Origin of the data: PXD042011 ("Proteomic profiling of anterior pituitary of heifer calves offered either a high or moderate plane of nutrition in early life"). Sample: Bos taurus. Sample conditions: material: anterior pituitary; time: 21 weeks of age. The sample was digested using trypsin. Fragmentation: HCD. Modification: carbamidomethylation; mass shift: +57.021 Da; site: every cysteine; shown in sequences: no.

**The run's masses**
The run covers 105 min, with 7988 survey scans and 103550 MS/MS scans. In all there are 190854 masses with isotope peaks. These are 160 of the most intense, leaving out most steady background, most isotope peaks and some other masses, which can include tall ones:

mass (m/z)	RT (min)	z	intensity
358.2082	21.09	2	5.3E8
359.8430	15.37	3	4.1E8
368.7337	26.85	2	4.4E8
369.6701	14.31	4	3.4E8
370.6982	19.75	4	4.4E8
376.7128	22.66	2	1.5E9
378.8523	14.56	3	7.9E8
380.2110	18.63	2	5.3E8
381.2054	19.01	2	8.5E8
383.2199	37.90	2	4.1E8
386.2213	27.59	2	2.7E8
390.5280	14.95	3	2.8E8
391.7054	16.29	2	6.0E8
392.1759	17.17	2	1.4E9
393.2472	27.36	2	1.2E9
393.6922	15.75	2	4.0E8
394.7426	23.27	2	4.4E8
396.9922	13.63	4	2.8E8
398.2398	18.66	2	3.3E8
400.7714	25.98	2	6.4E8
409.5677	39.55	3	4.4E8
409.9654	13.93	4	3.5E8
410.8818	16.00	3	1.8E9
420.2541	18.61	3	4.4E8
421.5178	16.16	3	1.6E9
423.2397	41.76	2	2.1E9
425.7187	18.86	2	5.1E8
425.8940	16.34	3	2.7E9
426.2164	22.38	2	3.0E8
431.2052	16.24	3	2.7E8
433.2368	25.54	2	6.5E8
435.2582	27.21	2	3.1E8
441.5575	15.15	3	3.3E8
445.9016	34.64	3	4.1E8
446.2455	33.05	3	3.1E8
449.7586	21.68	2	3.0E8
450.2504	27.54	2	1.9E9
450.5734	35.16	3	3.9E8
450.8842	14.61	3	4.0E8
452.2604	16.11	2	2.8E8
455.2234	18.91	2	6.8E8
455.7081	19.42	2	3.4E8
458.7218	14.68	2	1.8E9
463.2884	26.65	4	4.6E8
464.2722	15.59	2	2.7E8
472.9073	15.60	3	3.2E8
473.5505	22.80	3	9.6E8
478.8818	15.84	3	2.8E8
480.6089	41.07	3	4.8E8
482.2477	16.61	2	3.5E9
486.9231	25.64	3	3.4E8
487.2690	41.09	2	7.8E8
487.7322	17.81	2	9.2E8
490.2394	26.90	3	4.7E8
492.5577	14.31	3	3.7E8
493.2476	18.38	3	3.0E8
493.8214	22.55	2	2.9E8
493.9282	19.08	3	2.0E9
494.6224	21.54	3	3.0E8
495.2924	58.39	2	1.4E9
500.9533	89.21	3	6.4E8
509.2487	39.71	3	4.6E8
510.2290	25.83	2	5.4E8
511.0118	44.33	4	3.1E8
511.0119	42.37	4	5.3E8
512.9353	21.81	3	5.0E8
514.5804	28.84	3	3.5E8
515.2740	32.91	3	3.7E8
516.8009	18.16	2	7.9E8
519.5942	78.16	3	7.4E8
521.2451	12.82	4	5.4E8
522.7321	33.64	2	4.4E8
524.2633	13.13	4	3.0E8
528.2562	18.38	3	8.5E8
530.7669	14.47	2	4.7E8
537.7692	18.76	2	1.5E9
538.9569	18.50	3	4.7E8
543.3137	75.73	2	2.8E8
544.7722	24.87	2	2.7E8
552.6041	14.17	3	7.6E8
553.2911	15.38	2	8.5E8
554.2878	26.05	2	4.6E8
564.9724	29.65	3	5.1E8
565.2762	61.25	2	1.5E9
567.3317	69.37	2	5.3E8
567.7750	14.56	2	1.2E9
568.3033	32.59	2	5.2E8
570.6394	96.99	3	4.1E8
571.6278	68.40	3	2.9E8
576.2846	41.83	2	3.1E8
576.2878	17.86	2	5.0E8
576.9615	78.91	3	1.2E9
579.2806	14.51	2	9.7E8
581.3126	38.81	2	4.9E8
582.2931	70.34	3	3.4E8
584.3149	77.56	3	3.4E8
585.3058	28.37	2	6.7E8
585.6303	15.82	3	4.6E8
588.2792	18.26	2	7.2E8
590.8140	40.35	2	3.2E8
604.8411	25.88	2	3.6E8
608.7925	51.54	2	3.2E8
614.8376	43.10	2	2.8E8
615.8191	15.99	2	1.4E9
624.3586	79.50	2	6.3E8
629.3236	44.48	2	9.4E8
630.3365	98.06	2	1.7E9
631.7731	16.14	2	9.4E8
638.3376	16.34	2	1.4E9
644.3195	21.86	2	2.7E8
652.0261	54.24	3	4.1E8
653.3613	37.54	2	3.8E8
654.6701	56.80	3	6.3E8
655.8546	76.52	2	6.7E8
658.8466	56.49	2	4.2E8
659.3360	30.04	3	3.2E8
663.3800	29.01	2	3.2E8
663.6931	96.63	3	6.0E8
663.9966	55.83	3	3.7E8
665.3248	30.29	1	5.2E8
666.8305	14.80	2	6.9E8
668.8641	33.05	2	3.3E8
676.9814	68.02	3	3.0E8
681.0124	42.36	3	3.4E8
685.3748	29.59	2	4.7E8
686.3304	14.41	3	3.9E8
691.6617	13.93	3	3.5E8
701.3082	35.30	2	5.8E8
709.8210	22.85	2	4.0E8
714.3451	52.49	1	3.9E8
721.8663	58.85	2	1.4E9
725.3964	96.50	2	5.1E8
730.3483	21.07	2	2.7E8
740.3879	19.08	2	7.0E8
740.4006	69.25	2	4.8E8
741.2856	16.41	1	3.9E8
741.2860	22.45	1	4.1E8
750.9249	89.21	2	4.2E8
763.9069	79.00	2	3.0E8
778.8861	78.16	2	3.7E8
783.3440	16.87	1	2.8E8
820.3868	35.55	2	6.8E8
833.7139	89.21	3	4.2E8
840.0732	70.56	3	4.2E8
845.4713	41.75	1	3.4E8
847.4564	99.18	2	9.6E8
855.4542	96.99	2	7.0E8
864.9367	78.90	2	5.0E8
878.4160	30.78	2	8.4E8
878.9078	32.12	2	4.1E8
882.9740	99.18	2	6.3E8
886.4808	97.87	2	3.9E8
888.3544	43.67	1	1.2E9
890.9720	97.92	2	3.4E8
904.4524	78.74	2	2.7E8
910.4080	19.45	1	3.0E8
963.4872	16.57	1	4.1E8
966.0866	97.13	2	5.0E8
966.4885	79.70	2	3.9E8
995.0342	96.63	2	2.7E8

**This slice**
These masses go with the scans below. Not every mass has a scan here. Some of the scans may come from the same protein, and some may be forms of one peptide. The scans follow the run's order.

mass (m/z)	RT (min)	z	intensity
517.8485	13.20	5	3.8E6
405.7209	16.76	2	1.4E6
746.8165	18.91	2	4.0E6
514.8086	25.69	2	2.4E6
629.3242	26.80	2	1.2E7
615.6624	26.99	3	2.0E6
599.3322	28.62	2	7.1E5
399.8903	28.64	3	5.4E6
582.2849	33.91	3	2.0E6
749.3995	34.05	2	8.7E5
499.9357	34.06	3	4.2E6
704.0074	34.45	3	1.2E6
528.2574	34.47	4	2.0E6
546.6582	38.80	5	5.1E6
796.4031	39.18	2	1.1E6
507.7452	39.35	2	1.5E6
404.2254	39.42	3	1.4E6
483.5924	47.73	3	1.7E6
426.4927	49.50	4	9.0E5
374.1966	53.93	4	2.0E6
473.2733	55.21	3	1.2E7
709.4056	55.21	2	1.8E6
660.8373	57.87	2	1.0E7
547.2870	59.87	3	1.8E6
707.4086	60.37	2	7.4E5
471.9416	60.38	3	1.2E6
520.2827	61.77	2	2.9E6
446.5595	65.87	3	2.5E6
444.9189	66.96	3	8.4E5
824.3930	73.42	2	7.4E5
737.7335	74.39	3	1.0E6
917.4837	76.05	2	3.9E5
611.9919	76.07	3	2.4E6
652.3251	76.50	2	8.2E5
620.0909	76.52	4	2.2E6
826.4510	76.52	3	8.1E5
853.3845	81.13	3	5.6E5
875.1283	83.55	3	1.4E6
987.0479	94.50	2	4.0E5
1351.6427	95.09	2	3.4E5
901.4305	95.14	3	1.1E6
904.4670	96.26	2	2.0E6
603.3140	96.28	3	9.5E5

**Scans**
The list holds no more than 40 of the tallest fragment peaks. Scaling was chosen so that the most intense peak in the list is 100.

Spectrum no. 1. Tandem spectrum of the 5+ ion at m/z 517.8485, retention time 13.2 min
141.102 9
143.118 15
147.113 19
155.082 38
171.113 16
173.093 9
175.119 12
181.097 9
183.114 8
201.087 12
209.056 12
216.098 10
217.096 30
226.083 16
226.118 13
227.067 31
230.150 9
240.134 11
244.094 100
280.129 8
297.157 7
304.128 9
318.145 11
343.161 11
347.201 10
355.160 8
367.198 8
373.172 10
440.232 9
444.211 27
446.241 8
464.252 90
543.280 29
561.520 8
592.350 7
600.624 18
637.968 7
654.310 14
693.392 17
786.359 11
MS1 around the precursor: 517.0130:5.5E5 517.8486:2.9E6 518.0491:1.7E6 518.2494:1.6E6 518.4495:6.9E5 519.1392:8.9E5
Rank 1: DQVAEKDPAQHKDDEGETKPGYK [90%]
Protein: Shootin-1 (SHTN1, A0A3Q1MCX8)
What each peak is: 143.118 -> internal VA-CO, 147.113 -> y1+, 155.082 -> internal PG, 171.113 -> internal VA, 173.093 -> internal AE-CO, 201.087 -> internal AE, 216.098 -> a2+, 226.083 -> b2-H2O+, 227.067 -> b2-NH3+, 230.150 -> internal TK, 244.094 -> b2+, 297.157 -> internal PAQ, 318.145 -> internal PGY, 343.161 -> b3+, 347.201 -> y6++, 355.160 -> internal EKD-H2O, 367.198 -> y3+, 373.172 -> internal EKD, 440.232 -> y8++, 444.211 -> internal AEKD, 446.241 -> y4-H2O+, 464.252 -> y4+, 592.350 -> y5+, 600.624 -> y16+++, 654.310 -> b6-NH3+, 693.392 -> y6+, 786.359 -> b7+

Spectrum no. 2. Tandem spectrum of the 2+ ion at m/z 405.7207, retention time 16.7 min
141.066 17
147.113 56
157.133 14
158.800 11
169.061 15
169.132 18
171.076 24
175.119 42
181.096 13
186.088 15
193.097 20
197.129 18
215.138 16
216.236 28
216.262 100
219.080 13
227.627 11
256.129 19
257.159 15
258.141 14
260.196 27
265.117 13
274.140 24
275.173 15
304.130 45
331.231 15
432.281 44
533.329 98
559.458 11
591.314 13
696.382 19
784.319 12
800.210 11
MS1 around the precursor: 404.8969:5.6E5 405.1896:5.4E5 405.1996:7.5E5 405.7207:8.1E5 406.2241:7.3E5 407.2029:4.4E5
Rank 1: GGYTTALK [99%]
Protein: Superkiller complex protein 3 (SKIC3, A0A3Q1M8Y4)
What each peak is: 147.113 -> y1+, 256.129 -> internal TTA-H2O, 260.196 -> y2+, 274.140 -> internal TTA, 331.231 -> y3+, 432.281 -> y4+, 533.329 -> y5+, 696.382 -> y6+

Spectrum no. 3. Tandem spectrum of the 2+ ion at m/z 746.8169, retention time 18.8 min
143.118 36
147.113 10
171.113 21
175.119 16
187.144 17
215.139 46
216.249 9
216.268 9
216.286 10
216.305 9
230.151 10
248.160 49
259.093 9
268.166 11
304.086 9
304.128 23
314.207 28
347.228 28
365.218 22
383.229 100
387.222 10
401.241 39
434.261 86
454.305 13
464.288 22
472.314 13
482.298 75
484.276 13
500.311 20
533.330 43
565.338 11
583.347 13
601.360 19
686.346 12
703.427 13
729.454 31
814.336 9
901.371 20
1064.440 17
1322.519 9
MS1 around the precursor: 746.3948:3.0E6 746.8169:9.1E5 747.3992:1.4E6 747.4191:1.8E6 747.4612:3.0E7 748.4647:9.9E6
Rank 1: AVEEYSCEYGSAK [85%]
Protein: Isoform B of Solute carrier family 25 member 3 (SLC25A3, P12234-2) (or a close relative)
What each peak is: 143.118 -> a2+, 147.113 -> y1+, 171.113 -> b2+, 814.336 -> y7+, 901.371 -> y8+, 1064.440 -> y9+, 1322.519 -> y11+

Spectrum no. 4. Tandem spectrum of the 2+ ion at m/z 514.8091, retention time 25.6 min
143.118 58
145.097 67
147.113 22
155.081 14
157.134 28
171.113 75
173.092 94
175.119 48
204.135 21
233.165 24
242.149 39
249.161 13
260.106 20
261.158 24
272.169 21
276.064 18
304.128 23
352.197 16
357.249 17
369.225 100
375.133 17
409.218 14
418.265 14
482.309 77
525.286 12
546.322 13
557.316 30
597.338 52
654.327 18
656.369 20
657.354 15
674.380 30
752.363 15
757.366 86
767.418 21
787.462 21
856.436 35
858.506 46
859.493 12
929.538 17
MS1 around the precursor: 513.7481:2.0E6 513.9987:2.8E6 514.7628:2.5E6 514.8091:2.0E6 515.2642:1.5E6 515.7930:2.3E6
Rank 1: VAAIQQTLGK [99%]
Protein: Superkiller complex protein 3 (SKIC3, A0A3Q1M8Y4)
What each peak is: 143.118 -> a2+, 147.113 -> y1+, 171.113 -> b2+, 204.135 -> y2+, 242.149 -> b3+, 418.265 -> y4+, 546.322 -> y5+, 656.369 -> y6-H2O+, 657.354 -> y6-NH3+, 674.380 -> y6+, 787.462 -> y7+, 858.506 -> y8+, 929.538 -> y9+
Likely also present: TAVCDIPPR, 2+, precursor 514.76. Ions: 173.092 -> b2+, 175.119 -> y1+, 272.169 -> y2+, 369.225 -> y3+, 482.309 -> y4+, 597.338 -> y5+, 757.366 -> y6+, 856.436 -> y7+

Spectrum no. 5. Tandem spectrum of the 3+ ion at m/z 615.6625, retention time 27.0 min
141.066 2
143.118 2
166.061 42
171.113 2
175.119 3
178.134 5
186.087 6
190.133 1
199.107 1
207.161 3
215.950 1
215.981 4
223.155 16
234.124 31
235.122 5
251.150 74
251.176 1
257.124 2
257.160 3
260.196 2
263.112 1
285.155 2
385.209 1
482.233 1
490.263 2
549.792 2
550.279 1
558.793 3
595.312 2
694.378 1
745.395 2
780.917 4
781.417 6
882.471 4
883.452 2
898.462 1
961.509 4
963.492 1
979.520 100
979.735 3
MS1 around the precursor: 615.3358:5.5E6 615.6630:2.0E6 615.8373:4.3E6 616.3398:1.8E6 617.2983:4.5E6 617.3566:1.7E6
Rank 1: GGAVAGNVAHILDSNHGKK [60%]
Protein: Superkiller complex protein 3 (SKIC3, A0A3Q1M8Y4), if the peptide is right
What each peak is: 186.087 -> b3+, 257.160 -> a4+, 285.155 -> b4+, 745.395 -> y14++, 780.917 -> y15++, 781.417 -> y15++ isotope

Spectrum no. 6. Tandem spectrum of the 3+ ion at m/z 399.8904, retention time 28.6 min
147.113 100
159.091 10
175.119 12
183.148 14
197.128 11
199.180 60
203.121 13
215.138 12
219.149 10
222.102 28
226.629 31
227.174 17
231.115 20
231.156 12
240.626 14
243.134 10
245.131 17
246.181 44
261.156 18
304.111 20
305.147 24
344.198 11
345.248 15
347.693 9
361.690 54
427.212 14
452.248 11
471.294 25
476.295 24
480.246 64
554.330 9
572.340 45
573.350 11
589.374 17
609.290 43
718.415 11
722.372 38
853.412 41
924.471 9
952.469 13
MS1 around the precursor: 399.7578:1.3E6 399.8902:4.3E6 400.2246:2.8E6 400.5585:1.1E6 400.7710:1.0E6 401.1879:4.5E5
Rank 1: RWHELMVVK [99%]
Protein: Acid ceramidase (ASAH1, Q17QB3)
What each peak is: 147.113 -> y1+, 159.091 -> W immonium, 203.121 -> internal MV-CO, 215.138 -> internal EL-CO, 231.115 -> internal MV, 240.626 -> b3++, 243.134 -> internal EL, 245.131 -> internal LM, 246.181 -> y2+, 305.147 -> b4++, 344.198 -> internal LMV, 345.248 -> y3+, 361.690 -> b5++, 427.212 -> b6++, 452.248 -> a3+, 476.295 -> y4+, 480.246 -> b3+, 589.374 -> y5+, 609.290 -> b4+, 718.415 -> y6+, 722.372 -> b5+, 853.412 -> b6+

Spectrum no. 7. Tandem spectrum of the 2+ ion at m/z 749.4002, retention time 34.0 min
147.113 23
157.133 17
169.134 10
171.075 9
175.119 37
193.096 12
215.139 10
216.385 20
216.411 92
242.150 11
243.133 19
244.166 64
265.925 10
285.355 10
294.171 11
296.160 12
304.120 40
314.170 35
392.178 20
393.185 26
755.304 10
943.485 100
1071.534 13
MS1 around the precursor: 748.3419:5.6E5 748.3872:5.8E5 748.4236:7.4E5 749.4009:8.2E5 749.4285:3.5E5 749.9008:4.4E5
Rank 1: ELALQPKDDVVDR [90%]
Protein: Glycine--tRNA ligase (GARS1, A5D7A2)
What each peak is: 175.119 -> y1+, 215.139 -> a2+, 243.133 -> b2+, 296.160 -> b3-H2O+, 314.170 -> b3+, 943.485 -> y8+, 1071.534 -> y9+

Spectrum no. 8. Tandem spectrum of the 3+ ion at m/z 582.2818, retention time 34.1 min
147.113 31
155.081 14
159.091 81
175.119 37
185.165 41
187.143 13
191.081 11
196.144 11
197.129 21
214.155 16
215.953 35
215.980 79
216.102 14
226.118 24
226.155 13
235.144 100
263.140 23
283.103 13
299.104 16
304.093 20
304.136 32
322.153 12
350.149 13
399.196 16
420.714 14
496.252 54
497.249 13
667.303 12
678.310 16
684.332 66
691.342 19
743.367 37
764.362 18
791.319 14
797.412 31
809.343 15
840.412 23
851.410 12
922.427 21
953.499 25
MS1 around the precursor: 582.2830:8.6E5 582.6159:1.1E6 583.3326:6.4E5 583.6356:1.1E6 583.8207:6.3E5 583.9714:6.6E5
Rank 1: VYWENGAQITSPHDK [90%]
Protein: PGM2L1 protein (PGM2L1, A5PKH8)
What each peak is: 147.113 -> y1+, 159.091 -> W immonium, 235.144 -> a2+, 263.140 -> b2+, 322.153 -> internal SPH, 399.196 -> y3+, 496.252 -> y4+, 667.303 -> y6-NH3+, 684.332 -> y6+, 797.412 -> y7+

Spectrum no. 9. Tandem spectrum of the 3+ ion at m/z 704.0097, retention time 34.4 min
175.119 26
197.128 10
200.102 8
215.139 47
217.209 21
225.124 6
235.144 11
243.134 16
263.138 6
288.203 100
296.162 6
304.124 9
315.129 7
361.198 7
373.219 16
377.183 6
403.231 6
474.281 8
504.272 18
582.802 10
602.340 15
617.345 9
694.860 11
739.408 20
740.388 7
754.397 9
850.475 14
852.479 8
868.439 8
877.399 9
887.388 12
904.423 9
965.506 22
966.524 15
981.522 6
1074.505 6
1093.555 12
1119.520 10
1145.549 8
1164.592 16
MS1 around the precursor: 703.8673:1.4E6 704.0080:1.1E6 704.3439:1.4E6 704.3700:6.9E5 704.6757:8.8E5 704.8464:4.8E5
Rank 1: TRQEEGADNQELHQLWR [99%]
Protein: Superkiller complex protein 3 (SKIC3, A0A3Q1M8Y4)
What each peak is: 175.119 -> y1+, 361.198 -> y2+, 474.281 -> y3+, 602.340 -> y4+, 739.408 -> y5+, 852.479 -> y6+, 887.388 -> b8+, 981.522 -> y7+

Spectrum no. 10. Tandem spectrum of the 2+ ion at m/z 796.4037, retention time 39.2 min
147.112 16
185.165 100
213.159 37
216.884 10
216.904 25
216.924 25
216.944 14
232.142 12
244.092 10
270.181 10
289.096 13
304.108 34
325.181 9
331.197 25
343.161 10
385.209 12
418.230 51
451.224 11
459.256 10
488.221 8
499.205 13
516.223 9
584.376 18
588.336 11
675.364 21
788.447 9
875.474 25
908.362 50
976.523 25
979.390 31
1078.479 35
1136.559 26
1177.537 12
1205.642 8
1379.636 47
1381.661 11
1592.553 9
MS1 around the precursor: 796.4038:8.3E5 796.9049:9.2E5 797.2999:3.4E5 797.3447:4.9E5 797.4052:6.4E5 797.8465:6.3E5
Rank 1: LVGDACTSLSAVSPSK [99%]
Protein: Superkiller complex protein 3 (SKIC3, A0A3Q1M8Y4)
What each peak is: 147.112 -> y1+, 185.165 -> a2+, 213.159 -> b2+, 244.092 -> internal GDA, 270.181 -> b3+, 331.197 -> y3+, 343.161 -> internal VGDA, 385.209 -> b4+, 418.230 -> y4+, 588.336 -> y6+, 675.364 -> y7+, 788.447 -> y8+, 875.474 -> y9+, 976.523 -> y10+, 1136.559 -> y11+, 1379.636 -> y14+

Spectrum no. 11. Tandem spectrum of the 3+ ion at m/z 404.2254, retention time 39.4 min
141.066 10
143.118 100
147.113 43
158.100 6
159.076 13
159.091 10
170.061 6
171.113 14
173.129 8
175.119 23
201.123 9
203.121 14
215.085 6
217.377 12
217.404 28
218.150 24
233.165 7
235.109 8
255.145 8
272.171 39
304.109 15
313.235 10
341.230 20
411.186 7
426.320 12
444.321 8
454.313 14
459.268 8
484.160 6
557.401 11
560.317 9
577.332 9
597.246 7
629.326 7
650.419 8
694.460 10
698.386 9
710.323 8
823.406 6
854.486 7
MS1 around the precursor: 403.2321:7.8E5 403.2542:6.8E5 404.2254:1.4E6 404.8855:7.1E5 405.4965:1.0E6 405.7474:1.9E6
Rank 1: GLGECHLLLAK [99%]
Protein: Superkiller complex protein 3 (SKIC3, A0A3Q1M8Y4)
What each peak is: 143.118 -> a2+, 147.113 -> y1+, 171.113 -> b2+, 201.123 -> y2-NH3+, 218.150 -> y2+, 444.321 -> y4+, 484.160 -> internal GECH, 557.401 -> y5+, 694.460 -> y6+, 854.486 -> y7+

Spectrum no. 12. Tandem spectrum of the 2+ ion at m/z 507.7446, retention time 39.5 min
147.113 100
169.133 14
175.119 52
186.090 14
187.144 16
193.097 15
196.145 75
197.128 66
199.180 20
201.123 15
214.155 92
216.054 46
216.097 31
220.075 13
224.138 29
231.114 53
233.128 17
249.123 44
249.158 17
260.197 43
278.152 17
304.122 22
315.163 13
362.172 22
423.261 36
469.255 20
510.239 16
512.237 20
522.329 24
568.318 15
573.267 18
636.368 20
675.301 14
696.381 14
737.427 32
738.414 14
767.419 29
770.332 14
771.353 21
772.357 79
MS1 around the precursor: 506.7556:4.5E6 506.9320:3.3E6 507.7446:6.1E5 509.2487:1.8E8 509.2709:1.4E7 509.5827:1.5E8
Rank 1: CSAQVFFR [90%]
Protein: Retinoic acid receptor responder (Tazarotene induced) 1 (RARRES1, Q0P5D6)
What each peak is: 175.119 -> y1+, 220.075 -> a2+, 469.255 -> y3+, 568.318 -> y4+, 696.381 -> y5+, 767.419 -> y6+

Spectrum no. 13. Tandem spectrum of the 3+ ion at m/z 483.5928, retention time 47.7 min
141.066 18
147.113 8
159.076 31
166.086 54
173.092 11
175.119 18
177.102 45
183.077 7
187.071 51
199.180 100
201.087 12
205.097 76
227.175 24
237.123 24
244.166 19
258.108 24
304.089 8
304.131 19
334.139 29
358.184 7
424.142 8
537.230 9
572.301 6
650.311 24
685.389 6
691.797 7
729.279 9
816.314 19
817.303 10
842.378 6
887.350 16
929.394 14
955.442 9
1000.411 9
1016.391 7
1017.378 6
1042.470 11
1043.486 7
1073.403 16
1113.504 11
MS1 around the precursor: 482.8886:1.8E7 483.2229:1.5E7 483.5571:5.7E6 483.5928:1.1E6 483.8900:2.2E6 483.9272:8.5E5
Rank 1: KQSLDIYELDPK [90%]
Protein: Acid ceramidase (ASAH1, Q17QB3)
What each peak is: 147.113 -> y1+, 244.166 -> y2+, 572.301 -> b5+, 685.389 -> b6+

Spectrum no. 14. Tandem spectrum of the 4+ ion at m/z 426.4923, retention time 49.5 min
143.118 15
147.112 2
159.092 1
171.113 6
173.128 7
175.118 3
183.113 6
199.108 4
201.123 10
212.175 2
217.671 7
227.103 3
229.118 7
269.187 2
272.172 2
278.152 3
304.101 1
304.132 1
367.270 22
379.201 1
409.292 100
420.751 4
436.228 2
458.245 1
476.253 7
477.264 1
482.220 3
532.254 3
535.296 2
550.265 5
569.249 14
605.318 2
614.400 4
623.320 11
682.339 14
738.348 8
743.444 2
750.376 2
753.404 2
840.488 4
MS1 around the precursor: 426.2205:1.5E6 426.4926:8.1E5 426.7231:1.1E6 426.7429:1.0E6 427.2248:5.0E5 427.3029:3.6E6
Rank 1: ERYTISIPETLKPR [90%]
Protein: Cytoplasmic aconitate hydratase (ACO1, Q0VCU1)
What each peak is: 175.118 -> y1+, 272.172 -> y2+, 420.751 -> y7++, 532.254 -> b4-H2O+, 550.265 -> b4+, 614.400 -> y5+, 743.444 -> y6+, 750.376 -> b6+, 840.488 -> y7+
Likely also present: LDFPTMK, 2+, precursor 426.22. Ions: 147.112 -> y1+, 229.118 -> b2+, 278.152 -> y2+, 379.201 -> y3+, 476.253 -> y4+, 623.320 -> y5+, 738.348 -> y6+

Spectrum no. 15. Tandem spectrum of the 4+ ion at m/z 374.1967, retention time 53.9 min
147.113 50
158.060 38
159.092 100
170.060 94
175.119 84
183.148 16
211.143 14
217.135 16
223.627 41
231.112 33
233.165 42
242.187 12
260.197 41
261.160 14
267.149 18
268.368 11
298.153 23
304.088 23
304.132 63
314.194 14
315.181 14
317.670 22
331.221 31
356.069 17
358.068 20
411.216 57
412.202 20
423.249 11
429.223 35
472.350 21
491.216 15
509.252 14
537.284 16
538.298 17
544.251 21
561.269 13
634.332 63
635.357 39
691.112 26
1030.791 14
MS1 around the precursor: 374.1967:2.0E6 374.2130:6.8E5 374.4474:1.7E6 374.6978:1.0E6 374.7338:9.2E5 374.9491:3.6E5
Rank 1: WKNPFFLDDRR [99%]
Protein: Acid ceramidase (ASAH1, Q17QB3)
What each peak is: 159.092 -> W immonium, 175.119 -> y1+, 223.627 -> y3++, 298.153 -> b2-NH3+, 314.194 -> y2-NH3+, 315.181 -> b2+, 331.221 -> y2+, 411.216 -> y6++, 412.202 -> b3-NH3+, 429.223 -> b3+, 491.216 -> internal FLDD, 509.252 -> b4-NH3+, 544.251 -> y4-NH3+, 561.269 -> y4+

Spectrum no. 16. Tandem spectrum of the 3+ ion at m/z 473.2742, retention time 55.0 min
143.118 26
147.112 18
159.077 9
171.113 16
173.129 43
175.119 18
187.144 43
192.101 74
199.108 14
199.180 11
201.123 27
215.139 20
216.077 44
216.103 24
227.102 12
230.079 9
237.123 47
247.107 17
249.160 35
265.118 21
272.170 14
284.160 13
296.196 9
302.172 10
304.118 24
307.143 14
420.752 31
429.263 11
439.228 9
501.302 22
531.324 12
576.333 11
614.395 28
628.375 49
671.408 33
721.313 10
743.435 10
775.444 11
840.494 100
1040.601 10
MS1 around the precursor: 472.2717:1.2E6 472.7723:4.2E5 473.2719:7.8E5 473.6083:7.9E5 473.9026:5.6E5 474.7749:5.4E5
Compared with scan 14, the neutral mass is about 285.14 Da lighter. Recurring here: scan 14's y1+, y2+, y5+, y6+, y7+ and y7++. Moved by the same mass: scan 14's b4+ to 265.118 (b2+ here).
Rank 1: YTISIPETLKPR [99%]
Protein: Cytoplasmic aconitate hydratase (ACO1, Q0VCU1)
What each peak is: 175.119 -> y1+, 237.123 -> a2+, 247.107 -> b2-H2O+, 265.118 -> b2+, 272.170 -> y2+, 284.160 -> internal TIS-H2O, 302.172 -> internal TIS, 420.752 -> y7++, 614.395 -> y5+, 743.435 -> y6+, 840.494 -> y7+, 1040.601 -> y9+

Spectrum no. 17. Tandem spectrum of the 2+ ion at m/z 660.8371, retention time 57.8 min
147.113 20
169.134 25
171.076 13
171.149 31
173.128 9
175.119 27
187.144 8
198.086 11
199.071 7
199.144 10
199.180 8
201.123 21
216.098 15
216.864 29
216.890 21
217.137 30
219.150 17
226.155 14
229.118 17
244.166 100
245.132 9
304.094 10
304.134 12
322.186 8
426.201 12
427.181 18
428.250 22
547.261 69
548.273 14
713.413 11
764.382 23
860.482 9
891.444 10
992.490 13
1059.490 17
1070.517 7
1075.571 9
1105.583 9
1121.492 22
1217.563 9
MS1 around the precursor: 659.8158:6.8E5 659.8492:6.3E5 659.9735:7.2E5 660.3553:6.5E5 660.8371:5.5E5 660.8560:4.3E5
Rank 1: QSLDIYELDPK [99%]
Protein: Acid ceramidase (ASAH1, Q17QB3)
What each peak is: 147.113 -> y1+, 198.086 -> b2-H2O+, 199.071 -> b2-NH3+, 216.098 -> b2+, 226.155 -> y2-H2O+, 244.166 -> y2+, 426.201 -> b4-H2O+, 427.181 -> b4-NH3+, 764.382 -> y6+, 992.490 -> y8+, 1059.490 -> b9-H2O+, 1105.583 -> y9+

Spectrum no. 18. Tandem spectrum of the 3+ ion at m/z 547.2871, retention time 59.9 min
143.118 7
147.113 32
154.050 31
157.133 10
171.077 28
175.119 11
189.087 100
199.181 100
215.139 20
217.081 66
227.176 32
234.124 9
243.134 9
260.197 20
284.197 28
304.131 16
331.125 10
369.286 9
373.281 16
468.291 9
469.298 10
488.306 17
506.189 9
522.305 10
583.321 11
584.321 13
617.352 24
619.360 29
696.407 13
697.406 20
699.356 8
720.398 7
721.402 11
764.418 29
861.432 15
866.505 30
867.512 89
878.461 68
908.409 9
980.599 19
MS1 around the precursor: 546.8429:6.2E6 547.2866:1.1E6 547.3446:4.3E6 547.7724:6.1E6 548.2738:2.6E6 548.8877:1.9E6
Rank 1: LEDSRYGSLPFSIR [90%]
Protein: Cytoplasmic aconitate hydratase (ACO1, Q0VCU1)
What each peak is: 175.119 -> y1+, 215.139 -> a2+, 243.134 -> b2+, 522.305 -> y4+, 619.360 -> y5+, 699.356 -> y12++, 908.409 -> b8+
Likely also present: SENFEDLLK, 2+, precursor 547.77. Ions: 147.113 -> y1+, 217.081 -> b2+, 260.197 -> y2+, 331.125 -> b3+, 373.281 -> y3+, 488.306 -> y4+, 617.352 -> y5+, 764.418 -> y6+, 878.461 -> y7+

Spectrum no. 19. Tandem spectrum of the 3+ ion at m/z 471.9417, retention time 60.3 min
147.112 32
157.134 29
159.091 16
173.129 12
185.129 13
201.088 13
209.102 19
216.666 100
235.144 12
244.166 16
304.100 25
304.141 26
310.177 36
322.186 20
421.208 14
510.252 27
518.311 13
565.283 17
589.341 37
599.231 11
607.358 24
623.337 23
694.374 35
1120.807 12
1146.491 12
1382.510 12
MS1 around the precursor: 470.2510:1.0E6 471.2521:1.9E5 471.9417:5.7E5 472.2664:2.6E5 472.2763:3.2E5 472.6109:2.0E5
Rank 1: AHILTALAIAEYK [99%]
Protein: Superkiller complex protein 3 (SKIC3, A0A3Q1M8Y4)
What each peak is: 147.112 -> y1+, 157.134 -> internal AL-CO, 185.129 -> internal AL, 201.088 -> internal AE, 209.102 -> b2+, 310.177 -> y2+, 322.186 -> b3+, 421.208 -> y3-H2O+, 510.252 -> y4+, 518.311 -> b5-H2O+, 589.341 -> b6-H2O+, 607.358 -> b6+, 623.337 -> y5+, 694.374 -> y6+

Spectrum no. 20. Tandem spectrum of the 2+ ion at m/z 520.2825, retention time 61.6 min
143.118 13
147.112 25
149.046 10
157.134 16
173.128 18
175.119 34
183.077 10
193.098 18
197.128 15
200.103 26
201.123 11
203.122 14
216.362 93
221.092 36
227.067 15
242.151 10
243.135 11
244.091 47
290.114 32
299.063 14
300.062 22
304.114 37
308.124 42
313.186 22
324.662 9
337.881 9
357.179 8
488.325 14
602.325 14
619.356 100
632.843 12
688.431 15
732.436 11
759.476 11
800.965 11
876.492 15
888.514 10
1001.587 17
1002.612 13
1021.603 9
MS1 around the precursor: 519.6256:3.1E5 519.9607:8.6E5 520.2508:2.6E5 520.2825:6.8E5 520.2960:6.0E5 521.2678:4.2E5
Compared with scan 18, the neutral mass is about 600.29 Da lighter. Recurring here: scan 18's y1+ and y5+. Shifted by that mass: that scan's b8+ to 308.124 (b3+ here).
Rank 1: YGSLPFSIR [99%]
Protein: Cytoplasmic aconitate hydratase (ACO1, Q0VCU1)
What each peak is: 175.119 -> y1+, 193.098 -> a2+, 221.092 -> b2+, 290.114 -> b3-H2O+, 308.124 -> b3+, 602.325 -> y5-NH3+, 619.356 -> y5+, 732.436 -> y6+, 876.492 -> y8+
Likely also present: DQIAQLEASLAAAKK, 3+, precursor 519.63. Ions: 147.112 -> y1+, 244.091 -> b2+, 357.179 -> b3+, 688.431 -> y7+, 759.476 -> y8+, 888.514 -> y9+

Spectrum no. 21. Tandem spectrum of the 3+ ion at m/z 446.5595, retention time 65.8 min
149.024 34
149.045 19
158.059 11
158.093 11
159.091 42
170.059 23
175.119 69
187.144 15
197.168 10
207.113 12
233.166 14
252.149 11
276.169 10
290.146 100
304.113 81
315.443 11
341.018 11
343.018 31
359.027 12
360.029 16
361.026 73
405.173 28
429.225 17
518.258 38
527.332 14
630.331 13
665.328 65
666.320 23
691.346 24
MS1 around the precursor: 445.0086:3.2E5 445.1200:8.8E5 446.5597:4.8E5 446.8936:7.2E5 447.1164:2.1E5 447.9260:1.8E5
Against scan 15, this peptide measures about 156.10 Da lighter. Recurring here: that scan's b3+ and y1+. Shifted by that mass: scan 15's y4+ to 405.173 (y3+ here).
Rank 1: WKNPFFLDDR [99%]
Protein: Acid ceramidase (ASAH1, Q17QB3)
What each peak is: 158.093 -> b2++, 159.091 -> W immonium, 175.119 -> y1+, 290.146 -> y2+, 405.173 -> y3+, 429.225 -> b3+, 518.258 -> y4+, 665.328 -> y5+

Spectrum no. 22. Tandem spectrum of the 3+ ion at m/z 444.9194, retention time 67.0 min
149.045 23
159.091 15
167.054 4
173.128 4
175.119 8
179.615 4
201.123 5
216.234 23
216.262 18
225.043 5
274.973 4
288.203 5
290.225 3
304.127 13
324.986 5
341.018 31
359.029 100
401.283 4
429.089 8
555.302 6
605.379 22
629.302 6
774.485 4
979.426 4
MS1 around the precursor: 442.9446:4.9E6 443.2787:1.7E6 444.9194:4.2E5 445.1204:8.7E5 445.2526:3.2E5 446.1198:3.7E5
Rank 1: KDAQWVGFIIR [99%]
Protein: Acid ceramidase (ASAH1, Q17QB3)
What each peak is: 159.091 -> W immonium, 175.119 -> y1+, 288.203 -> y2+, 401.283 -> y3+, 605.379 -> y5+, 629.302 -> b5+

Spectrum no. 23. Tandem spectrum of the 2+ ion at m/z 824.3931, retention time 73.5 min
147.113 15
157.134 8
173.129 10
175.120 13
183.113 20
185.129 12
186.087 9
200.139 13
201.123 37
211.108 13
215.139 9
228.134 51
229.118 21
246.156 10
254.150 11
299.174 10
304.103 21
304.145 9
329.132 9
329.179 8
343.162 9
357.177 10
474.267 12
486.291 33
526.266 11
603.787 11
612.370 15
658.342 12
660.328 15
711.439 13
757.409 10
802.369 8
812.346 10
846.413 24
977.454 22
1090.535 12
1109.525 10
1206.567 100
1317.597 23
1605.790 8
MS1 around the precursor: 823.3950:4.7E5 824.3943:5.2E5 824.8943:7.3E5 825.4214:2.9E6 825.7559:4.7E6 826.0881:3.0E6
Rank 1: DLANGSIMWADVEAR [98%]
Protein: Glycine--tRNA ligase (GARS1, A5D7A2)
What each peak is: 175.120 -> y1+, 201.123 -> a2+, 211.108 -> b2-H2O+, 229.118 -> b2+, 246.156 -> y2+, 299.174 -> internal LAN, 474.267 -> y4+, 660.328 -> y6+, 802.369 -> b8+, 846.413 -> y7+, 977.454 -> y8+, 1090.535 -> y9+

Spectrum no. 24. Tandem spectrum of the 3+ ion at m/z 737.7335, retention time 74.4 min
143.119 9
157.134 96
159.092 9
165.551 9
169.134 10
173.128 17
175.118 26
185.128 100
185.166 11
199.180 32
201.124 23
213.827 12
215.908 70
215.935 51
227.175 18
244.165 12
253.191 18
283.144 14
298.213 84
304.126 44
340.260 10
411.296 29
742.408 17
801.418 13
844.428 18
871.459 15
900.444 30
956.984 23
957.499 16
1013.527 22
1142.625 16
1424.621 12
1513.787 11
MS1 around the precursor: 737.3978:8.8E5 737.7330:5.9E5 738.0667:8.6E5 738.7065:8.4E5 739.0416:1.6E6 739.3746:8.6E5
Rank 1: AILLLQTAEDRDAYYVTVR picked at isotope +1 [90%]
Protein: Superkiller complex protein 3 (SKIC3, A0A3Q1M8Y4)
What each peak is: 157.134 -> a2+, 173.128 -> internal VT-CO, 175.118 -> y1+, 185.128 -> b2+, 199.180 -> internal IL-CO, 201.124 -> internal VT, 227.175 -> internal IL, 298.213 -> b3+, 340.260 -> internal ILL, 411.296 -> b4+, 871.459 -> y7+, 900.444 -> y15++, 956.984 -> y16++, 1013.527 -> y17++

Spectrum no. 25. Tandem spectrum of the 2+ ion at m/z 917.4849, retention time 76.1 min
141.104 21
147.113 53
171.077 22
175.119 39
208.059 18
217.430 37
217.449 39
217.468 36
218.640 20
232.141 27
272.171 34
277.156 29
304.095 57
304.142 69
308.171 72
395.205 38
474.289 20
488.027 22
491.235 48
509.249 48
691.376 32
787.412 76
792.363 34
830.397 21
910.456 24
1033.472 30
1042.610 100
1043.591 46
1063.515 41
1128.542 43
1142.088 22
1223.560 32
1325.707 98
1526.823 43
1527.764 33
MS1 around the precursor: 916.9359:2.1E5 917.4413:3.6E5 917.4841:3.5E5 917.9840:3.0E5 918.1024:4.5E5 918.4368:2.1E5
Rank 1: AVHSNPADPALWSLLSR [90%]
Protein: Superkiller complex protein 3 (SKIC3, A0A3Q1M8Y4)
What each peak is: 175.119 -> y1+, 308.171 -> b3+, 395.205 -> b4+, 491.235 -> b5-H2O+, 509.249 -> b5+, 792.363 -> b8+, 1042.610 -> y9+, 1325.707 -> y12+, 1526.823 -> y14+

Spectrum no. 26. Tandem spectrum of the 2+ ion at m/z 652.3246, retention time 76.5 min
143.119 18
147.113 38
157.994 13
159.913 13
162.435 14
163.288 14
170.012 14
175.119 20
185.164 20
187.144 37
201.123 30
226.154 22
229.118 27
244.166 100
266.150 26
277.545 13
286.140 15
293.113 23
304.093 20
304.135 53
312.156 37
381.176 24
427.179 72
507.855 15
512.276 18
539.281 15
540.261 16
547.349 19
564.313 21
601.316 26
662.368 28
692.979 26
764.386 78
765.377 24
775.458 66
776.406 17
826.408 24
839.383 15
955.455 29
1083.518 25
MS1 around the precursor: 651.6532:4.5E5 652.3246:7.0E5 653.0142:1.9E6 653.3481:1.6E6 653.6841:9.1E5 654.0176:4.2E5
Against scan 17, the neutral mass is about 17.02 Da lighter. Recurring here: scan 17's y1+, y2+ and y6+.
Rank 1: [Gln->pyro-Glu]-QSLDIYELDPK [99%]
Protein: Acid ceramidase (ASAH1, Q17QB3)
What each peak is: 147.113 -> y1+, 226.154 -> y2-H2O+, 244.166 -> y2+, 312.156 -> b3+, 427.179 -> b4+, 540.261 -> b5+, 601.316 -> y5+, 764.386 -> y6+
Likely also present: LVDHVFDEQVIDSLTVK, 3+, precursor 653.01. Ions: 547.349 -> y5+, 564.313 -> b5+, 662.368 -> y6+, 775.458 -> y7+, 826.408 -> b7+, 955.455 -> b8+, 1083.518 -> b9+

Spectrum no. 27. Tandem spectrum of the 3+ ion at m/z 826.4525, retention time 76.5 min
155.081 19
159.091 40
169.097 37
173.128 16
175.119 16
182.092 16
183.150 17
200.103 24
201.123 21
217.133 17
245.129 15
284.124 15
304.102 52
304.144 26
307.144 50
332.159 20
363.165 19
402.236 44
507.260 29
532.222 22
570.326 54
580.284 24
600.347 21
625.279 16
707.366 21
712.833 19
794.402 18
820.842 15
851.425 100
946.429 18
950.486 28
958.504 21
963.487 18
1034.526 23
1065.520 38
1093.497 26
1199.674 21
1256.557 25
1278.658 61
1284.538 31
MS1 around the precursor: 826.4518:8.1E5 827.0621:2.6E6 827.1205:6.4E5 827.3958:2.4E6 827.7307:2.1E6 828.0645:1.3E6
Rank 1: RLLEFNQGKLPFAAAQIGNSFR [90%]
Protein: Glycine--tRNA ligase (GARS1, A5D7A2)
What each peak is: 175.119 -> y1+, 580.284 -> y5+, 600.347 -> b10++, 958.504 -> b8+, 963.487 -> y9+, 1034.526 -> y10+, 1199.674 -> b10+, 1278.658 -> y12+
Likely also present: QAYWQIHMDQLDVGSSLTVCK, 3+, precursor 827.06. Ions: 200.103 -> b2+, 307.144 -> y2+, 363.165 -> b3+, 507.260 -> y4+, 794.402 -> y7+, 851.425 -> y8+, 1065.520 -> y10+

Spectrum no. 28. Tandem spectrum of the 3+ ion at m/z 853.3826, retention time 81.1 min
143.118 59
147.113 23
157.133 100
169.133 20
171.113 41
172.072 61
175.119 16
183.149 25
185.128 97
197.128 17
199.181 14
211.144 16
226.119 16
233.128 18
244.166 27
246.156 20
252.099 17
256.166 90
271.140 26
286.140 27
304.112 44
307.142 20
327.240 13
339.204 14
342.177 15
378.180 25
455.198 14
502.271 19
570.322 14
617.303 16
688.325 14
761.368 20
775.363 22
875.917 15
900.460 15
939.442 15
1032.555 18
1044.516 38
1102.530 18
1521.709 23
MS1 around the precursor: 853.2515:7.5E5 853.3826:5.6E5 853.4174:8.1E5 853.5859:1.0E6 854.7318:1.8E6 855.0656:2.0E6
Rank 1: not identified

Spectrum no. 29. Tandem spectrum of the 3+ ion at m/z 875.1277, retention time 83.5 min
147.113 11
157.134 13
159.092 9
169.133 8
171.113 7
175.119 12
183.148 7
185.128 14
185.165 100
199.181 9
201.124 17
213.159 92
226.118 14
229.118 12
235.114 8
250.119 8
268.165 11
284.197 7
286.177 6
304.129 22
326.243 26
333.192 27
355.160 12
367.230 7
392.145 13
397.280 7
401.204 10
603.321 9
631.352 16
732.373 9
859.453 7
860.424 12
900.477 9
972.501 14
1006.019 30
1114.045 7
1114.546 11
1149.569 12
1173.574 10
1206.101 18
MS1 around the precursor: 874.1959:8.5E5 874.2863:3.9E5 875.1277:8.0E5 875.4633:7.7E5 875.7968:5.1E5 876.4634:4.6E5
Rank 1: IVLATDPDADRLAVAELQENGVWK [90%]
Protein: PGM2L1 protein (PGM2L1, A5PKH8)
What each peak is: 147.113 -> y1+, 157.134 -> internal LA-CO, 159.092 -> W immonium, 171.113 -> internal AV, 185.128 -> internal LA, 185.165 -> a2+, 213.159 -> b2+, 268.165 -> internal LAT-H2O, 284.197 -> internal VLA, 286.177 -> internal LAT, 326.243 -> b3+, 333.192 -> y2+, 397.280 -> b4+, 401.204 -> internal LATD, 603.321 -> y5+, 732.373 -> y6+, 860.424 -> y7+, 1006.019 -> y18++, 1114.045 -> y20++, 1114.546 -> y20++ isotope, 1149.569 -> y21++, 1173.574 -> y10+, 1206.101 -> y22++

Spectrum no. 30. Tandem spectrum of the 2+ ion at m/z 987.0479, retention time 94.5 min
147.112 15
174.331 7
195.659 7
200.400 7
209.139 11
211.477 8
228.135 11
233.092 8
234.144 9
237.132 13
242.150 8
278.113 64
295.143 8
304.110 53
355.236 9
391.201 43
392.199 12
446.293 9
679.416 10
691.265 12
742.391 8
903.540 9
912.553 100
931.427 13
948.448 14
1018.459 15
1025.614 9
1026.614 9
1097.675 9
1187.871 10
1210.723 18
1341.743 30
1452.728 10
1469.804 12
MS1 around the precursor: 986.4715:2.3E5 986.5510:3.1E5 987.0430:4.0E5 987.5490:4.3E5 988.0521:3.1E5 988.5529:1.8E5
Rank 1: YNILQMNAIPAAQVVLSK [99%]
Protein: Superkiller complex protein 3 (SKIC3, A0A3Q1M8Y4)
What each peak is: 147.112 -> y1+, 228.135 -> internal NI, 234.144 -> y2+, 242.150 -> internal LQ, 278.113 -> b2+, 391.201 -> b3+, 446.293 -> y4+, 912.553 -> y9+, 931.427 -> b8-NH3+, 948.448 -> b8+, 1025.614 -> y10+, 1026.614 -> y10+ isotope, 1210.723 -> y12+, 1341.743 -> y13+, 1469.804 -> y14+

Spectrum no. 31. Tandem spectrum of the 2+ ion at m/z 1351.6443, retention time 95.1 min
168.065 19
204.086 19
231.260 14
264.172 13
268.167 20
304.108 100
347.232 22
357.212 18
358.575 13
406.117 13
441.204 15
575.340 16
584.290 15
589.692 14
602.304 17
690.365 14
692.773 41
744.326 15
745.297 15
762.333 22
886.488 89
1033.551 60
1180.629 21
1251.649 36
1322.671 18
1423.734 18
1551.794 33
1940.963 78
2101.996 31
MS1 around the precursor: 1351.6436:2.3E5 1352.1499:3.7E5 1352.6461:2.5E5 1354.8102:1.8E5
Rank 1: ATIANMCPEYGATAAFFPVDEVSIK [99%]
Protein: Cytoplasmic aconitate hydratase (ACO1, Q0VCU1)
What each peak is: 268.167 -> b3-H2O+, 347.232 -> y3+, 357.212 -> b4+, 575.340 -> y5+, 584.290 -> b6-H2O+, 602.304 -> b6+, 690.365 -> y6+, 744.326 -> b7-H2O+, 745.297 -> b7-NH3+, 762.333 -> b7+, 886.488 -> y8+, 1033.551 -> y9+, 1180.629 -> y10+, 1251.649 -> y11+, 1423.734 -> y13+, 1551.794 -> y15+, 1940.963 -> y18+

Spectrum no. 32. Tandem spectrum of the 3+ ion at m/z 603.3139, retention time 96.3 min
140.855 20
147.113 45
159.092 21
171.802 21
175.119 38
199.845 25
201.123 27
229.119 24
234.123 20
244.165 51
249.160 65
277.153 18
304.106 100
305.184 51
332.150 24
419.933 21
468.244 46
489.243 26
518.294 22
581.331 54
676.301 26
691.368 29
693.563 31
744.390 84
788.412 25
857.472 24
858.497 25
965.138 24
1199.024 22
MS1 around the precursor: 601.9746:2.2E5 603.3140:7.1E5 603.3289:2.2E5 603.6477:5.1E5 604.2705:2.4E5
Rank 1: FQNVADLYLYLYSAK [99%]
Protein: Glycine--tRNA ligase (GARS1, A5D7A2)
What each peak is: 147.113 -> y1+, 201.123 -> y2-NH3+, 305.184 -> y3+, 468.244 -> y4+, 489.243 -> b4+, 581.331 -> y5+, 744.390 -> y6+, 857.472 -> y7+

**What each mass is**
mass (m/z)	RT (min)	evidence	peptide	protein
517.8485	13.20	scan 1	DQVAEKDPAQHKDDEGETKPGYK	SHTN1
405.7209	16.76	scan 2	GGYTTALK	SKIC3
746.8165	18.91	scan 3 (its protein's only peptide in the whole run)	AVEEYSCEYGSAK	SLC25A3 (or a close relative) (rests on one peptide)
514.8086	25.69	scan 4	VAAIQQTLGK	SKIC3
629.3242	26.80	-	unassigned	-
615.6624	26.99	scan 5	GGAVAGNVAHILDSNHGKK (uncertain)	SKIC3, if the peptide is right
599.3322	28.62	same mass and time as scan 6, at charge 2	RWHELMVVK	ASAH1
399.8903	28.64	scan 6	RWHELMVVK	ASAH1
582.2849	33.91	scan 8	VYWENGAQITSPHDK	PGM2L1
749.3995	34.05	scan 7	ELALQPKDDVVDR	GARS1
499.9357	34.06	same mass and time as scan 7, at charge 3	ELALQPKDDVVDR	GARS1
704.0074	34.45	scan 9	TRQEEGADNQELHQLWR	SKIC3
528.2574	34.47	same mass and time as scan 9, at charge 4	TRQEEGADNQELHQLWR	SKIC3
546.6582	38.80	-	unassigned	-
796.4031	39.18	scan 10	LVGDACTSLSAVSPSK	SKIC3
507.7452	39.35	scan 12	CSAQVFFR	RARRES1
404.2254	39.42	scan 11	GLGECHLLLAK	SKIC3
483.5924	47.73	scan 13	KQSLDIYELDPK	ASAH1
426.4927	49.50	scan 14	ERYTISIPETLKPR	ACO1
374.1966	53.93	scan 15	WKNPFFLDDRR	ASAH1
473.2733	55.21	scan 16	YTISIPETLKPR	ACO1
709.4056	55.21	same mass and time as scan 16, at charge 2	YTISIPETLKPR	ACO1
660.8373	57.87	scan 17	QSLDIYELDPK	ASAH1
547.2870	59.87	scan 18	LEDSRYGSLPFSIR	ACO1
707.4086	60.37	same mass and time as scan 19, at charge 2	AHILTALAIAEYK	SKIC3
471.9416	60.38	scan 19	AHILTALAIAEYK	SKIC3
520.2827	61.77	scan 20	YGSLPFSIR	ACO1
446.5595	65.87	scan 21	WKNPFFLDDR	ASAH1
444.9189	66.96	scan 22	KDAQWVGFIIR	ASAH1
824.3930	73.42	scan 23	DLANGSIMWADVEAR	GARS1
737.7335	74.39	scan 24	AILLLQTAEDRDAYYVTVR picked at isotope +1	SKIC3
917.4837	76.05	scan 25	AVHSNPADPALWSLLSR	SKIC3
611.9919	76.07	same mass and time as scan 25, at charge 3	AVHSNPADPALWSLLSR	SKIC3
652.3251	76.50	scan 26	[Gln->pyro-Glu]-QSLDIYELDPK	ASAH1
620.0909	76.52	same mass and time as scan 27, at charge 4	RLLEFNQGKLPFAAAQIGNSFR	GARS1
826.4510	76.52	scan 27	RLLEFNQGKLPFAAAQIGNSFR	GARS1
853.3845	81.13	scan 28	unassigned	-
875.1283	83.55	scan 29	IVLATDPDADRLAVAELQENGVWK	PGM2L1
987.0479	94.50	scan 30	YNILQMNAIPAAQVVLSK	SKIC3
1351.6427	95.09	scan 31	ATIANMCPEYGATAAFFPVDEVSIK	ACO1
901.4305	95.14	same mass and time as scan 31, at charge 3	ATIANMCPEYGATAAFFPVDEVSIK	ACO1
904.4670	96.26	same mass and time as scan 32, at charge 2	FQNVADLYLYLYSAK	GARS1
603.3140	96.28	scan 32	FQNVADLYLYLYSAK	GARS1

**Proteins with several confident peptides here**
- Scans 2, 4, 9, 10, 11, 19, 24, 25 and 30: 9 peptides of Superkiller complex protein 3 (SKIC3, A0A3Q1M8Y4). These scans cover residues 354-370, 821-828, 847-856, 880-890, 928-943, 1163-1180, 1215-1233, 1297-1309 and 1393-1409 of its 1772 residues. Scan 5 may belong here too.
- Scans 6, 13, 15, 17, 21, 22 and 26: 6 peptides of Acid ceramidase (ASAH1, Q17QB3). These scans cover residues 61-69, 244-254, 299-310 and 324-334 of its 395 residues.
- Scans 7, 23, 27 and 32: 4 peptides of Glycine--tRNA ligase (GARS1, A5D7A2). These scans cover residues 109-121, 310-331, 365-379 and 708-722 of its 739 residues.
- Scans 8 and 29: 2 peptides of PGM2L1 protein (PGM2L1, A5PKH8). These scans cover residues 186-200 and 327-350 of its 622 residues.
- Scans 14, 16, 18, 20 and 31: 5 peptides of Cytoplasmic aconitate hydratase (ACO1, Q0VCU1). These scans cover residues 27-40, 294-318 and 833-846 of its 889 residues.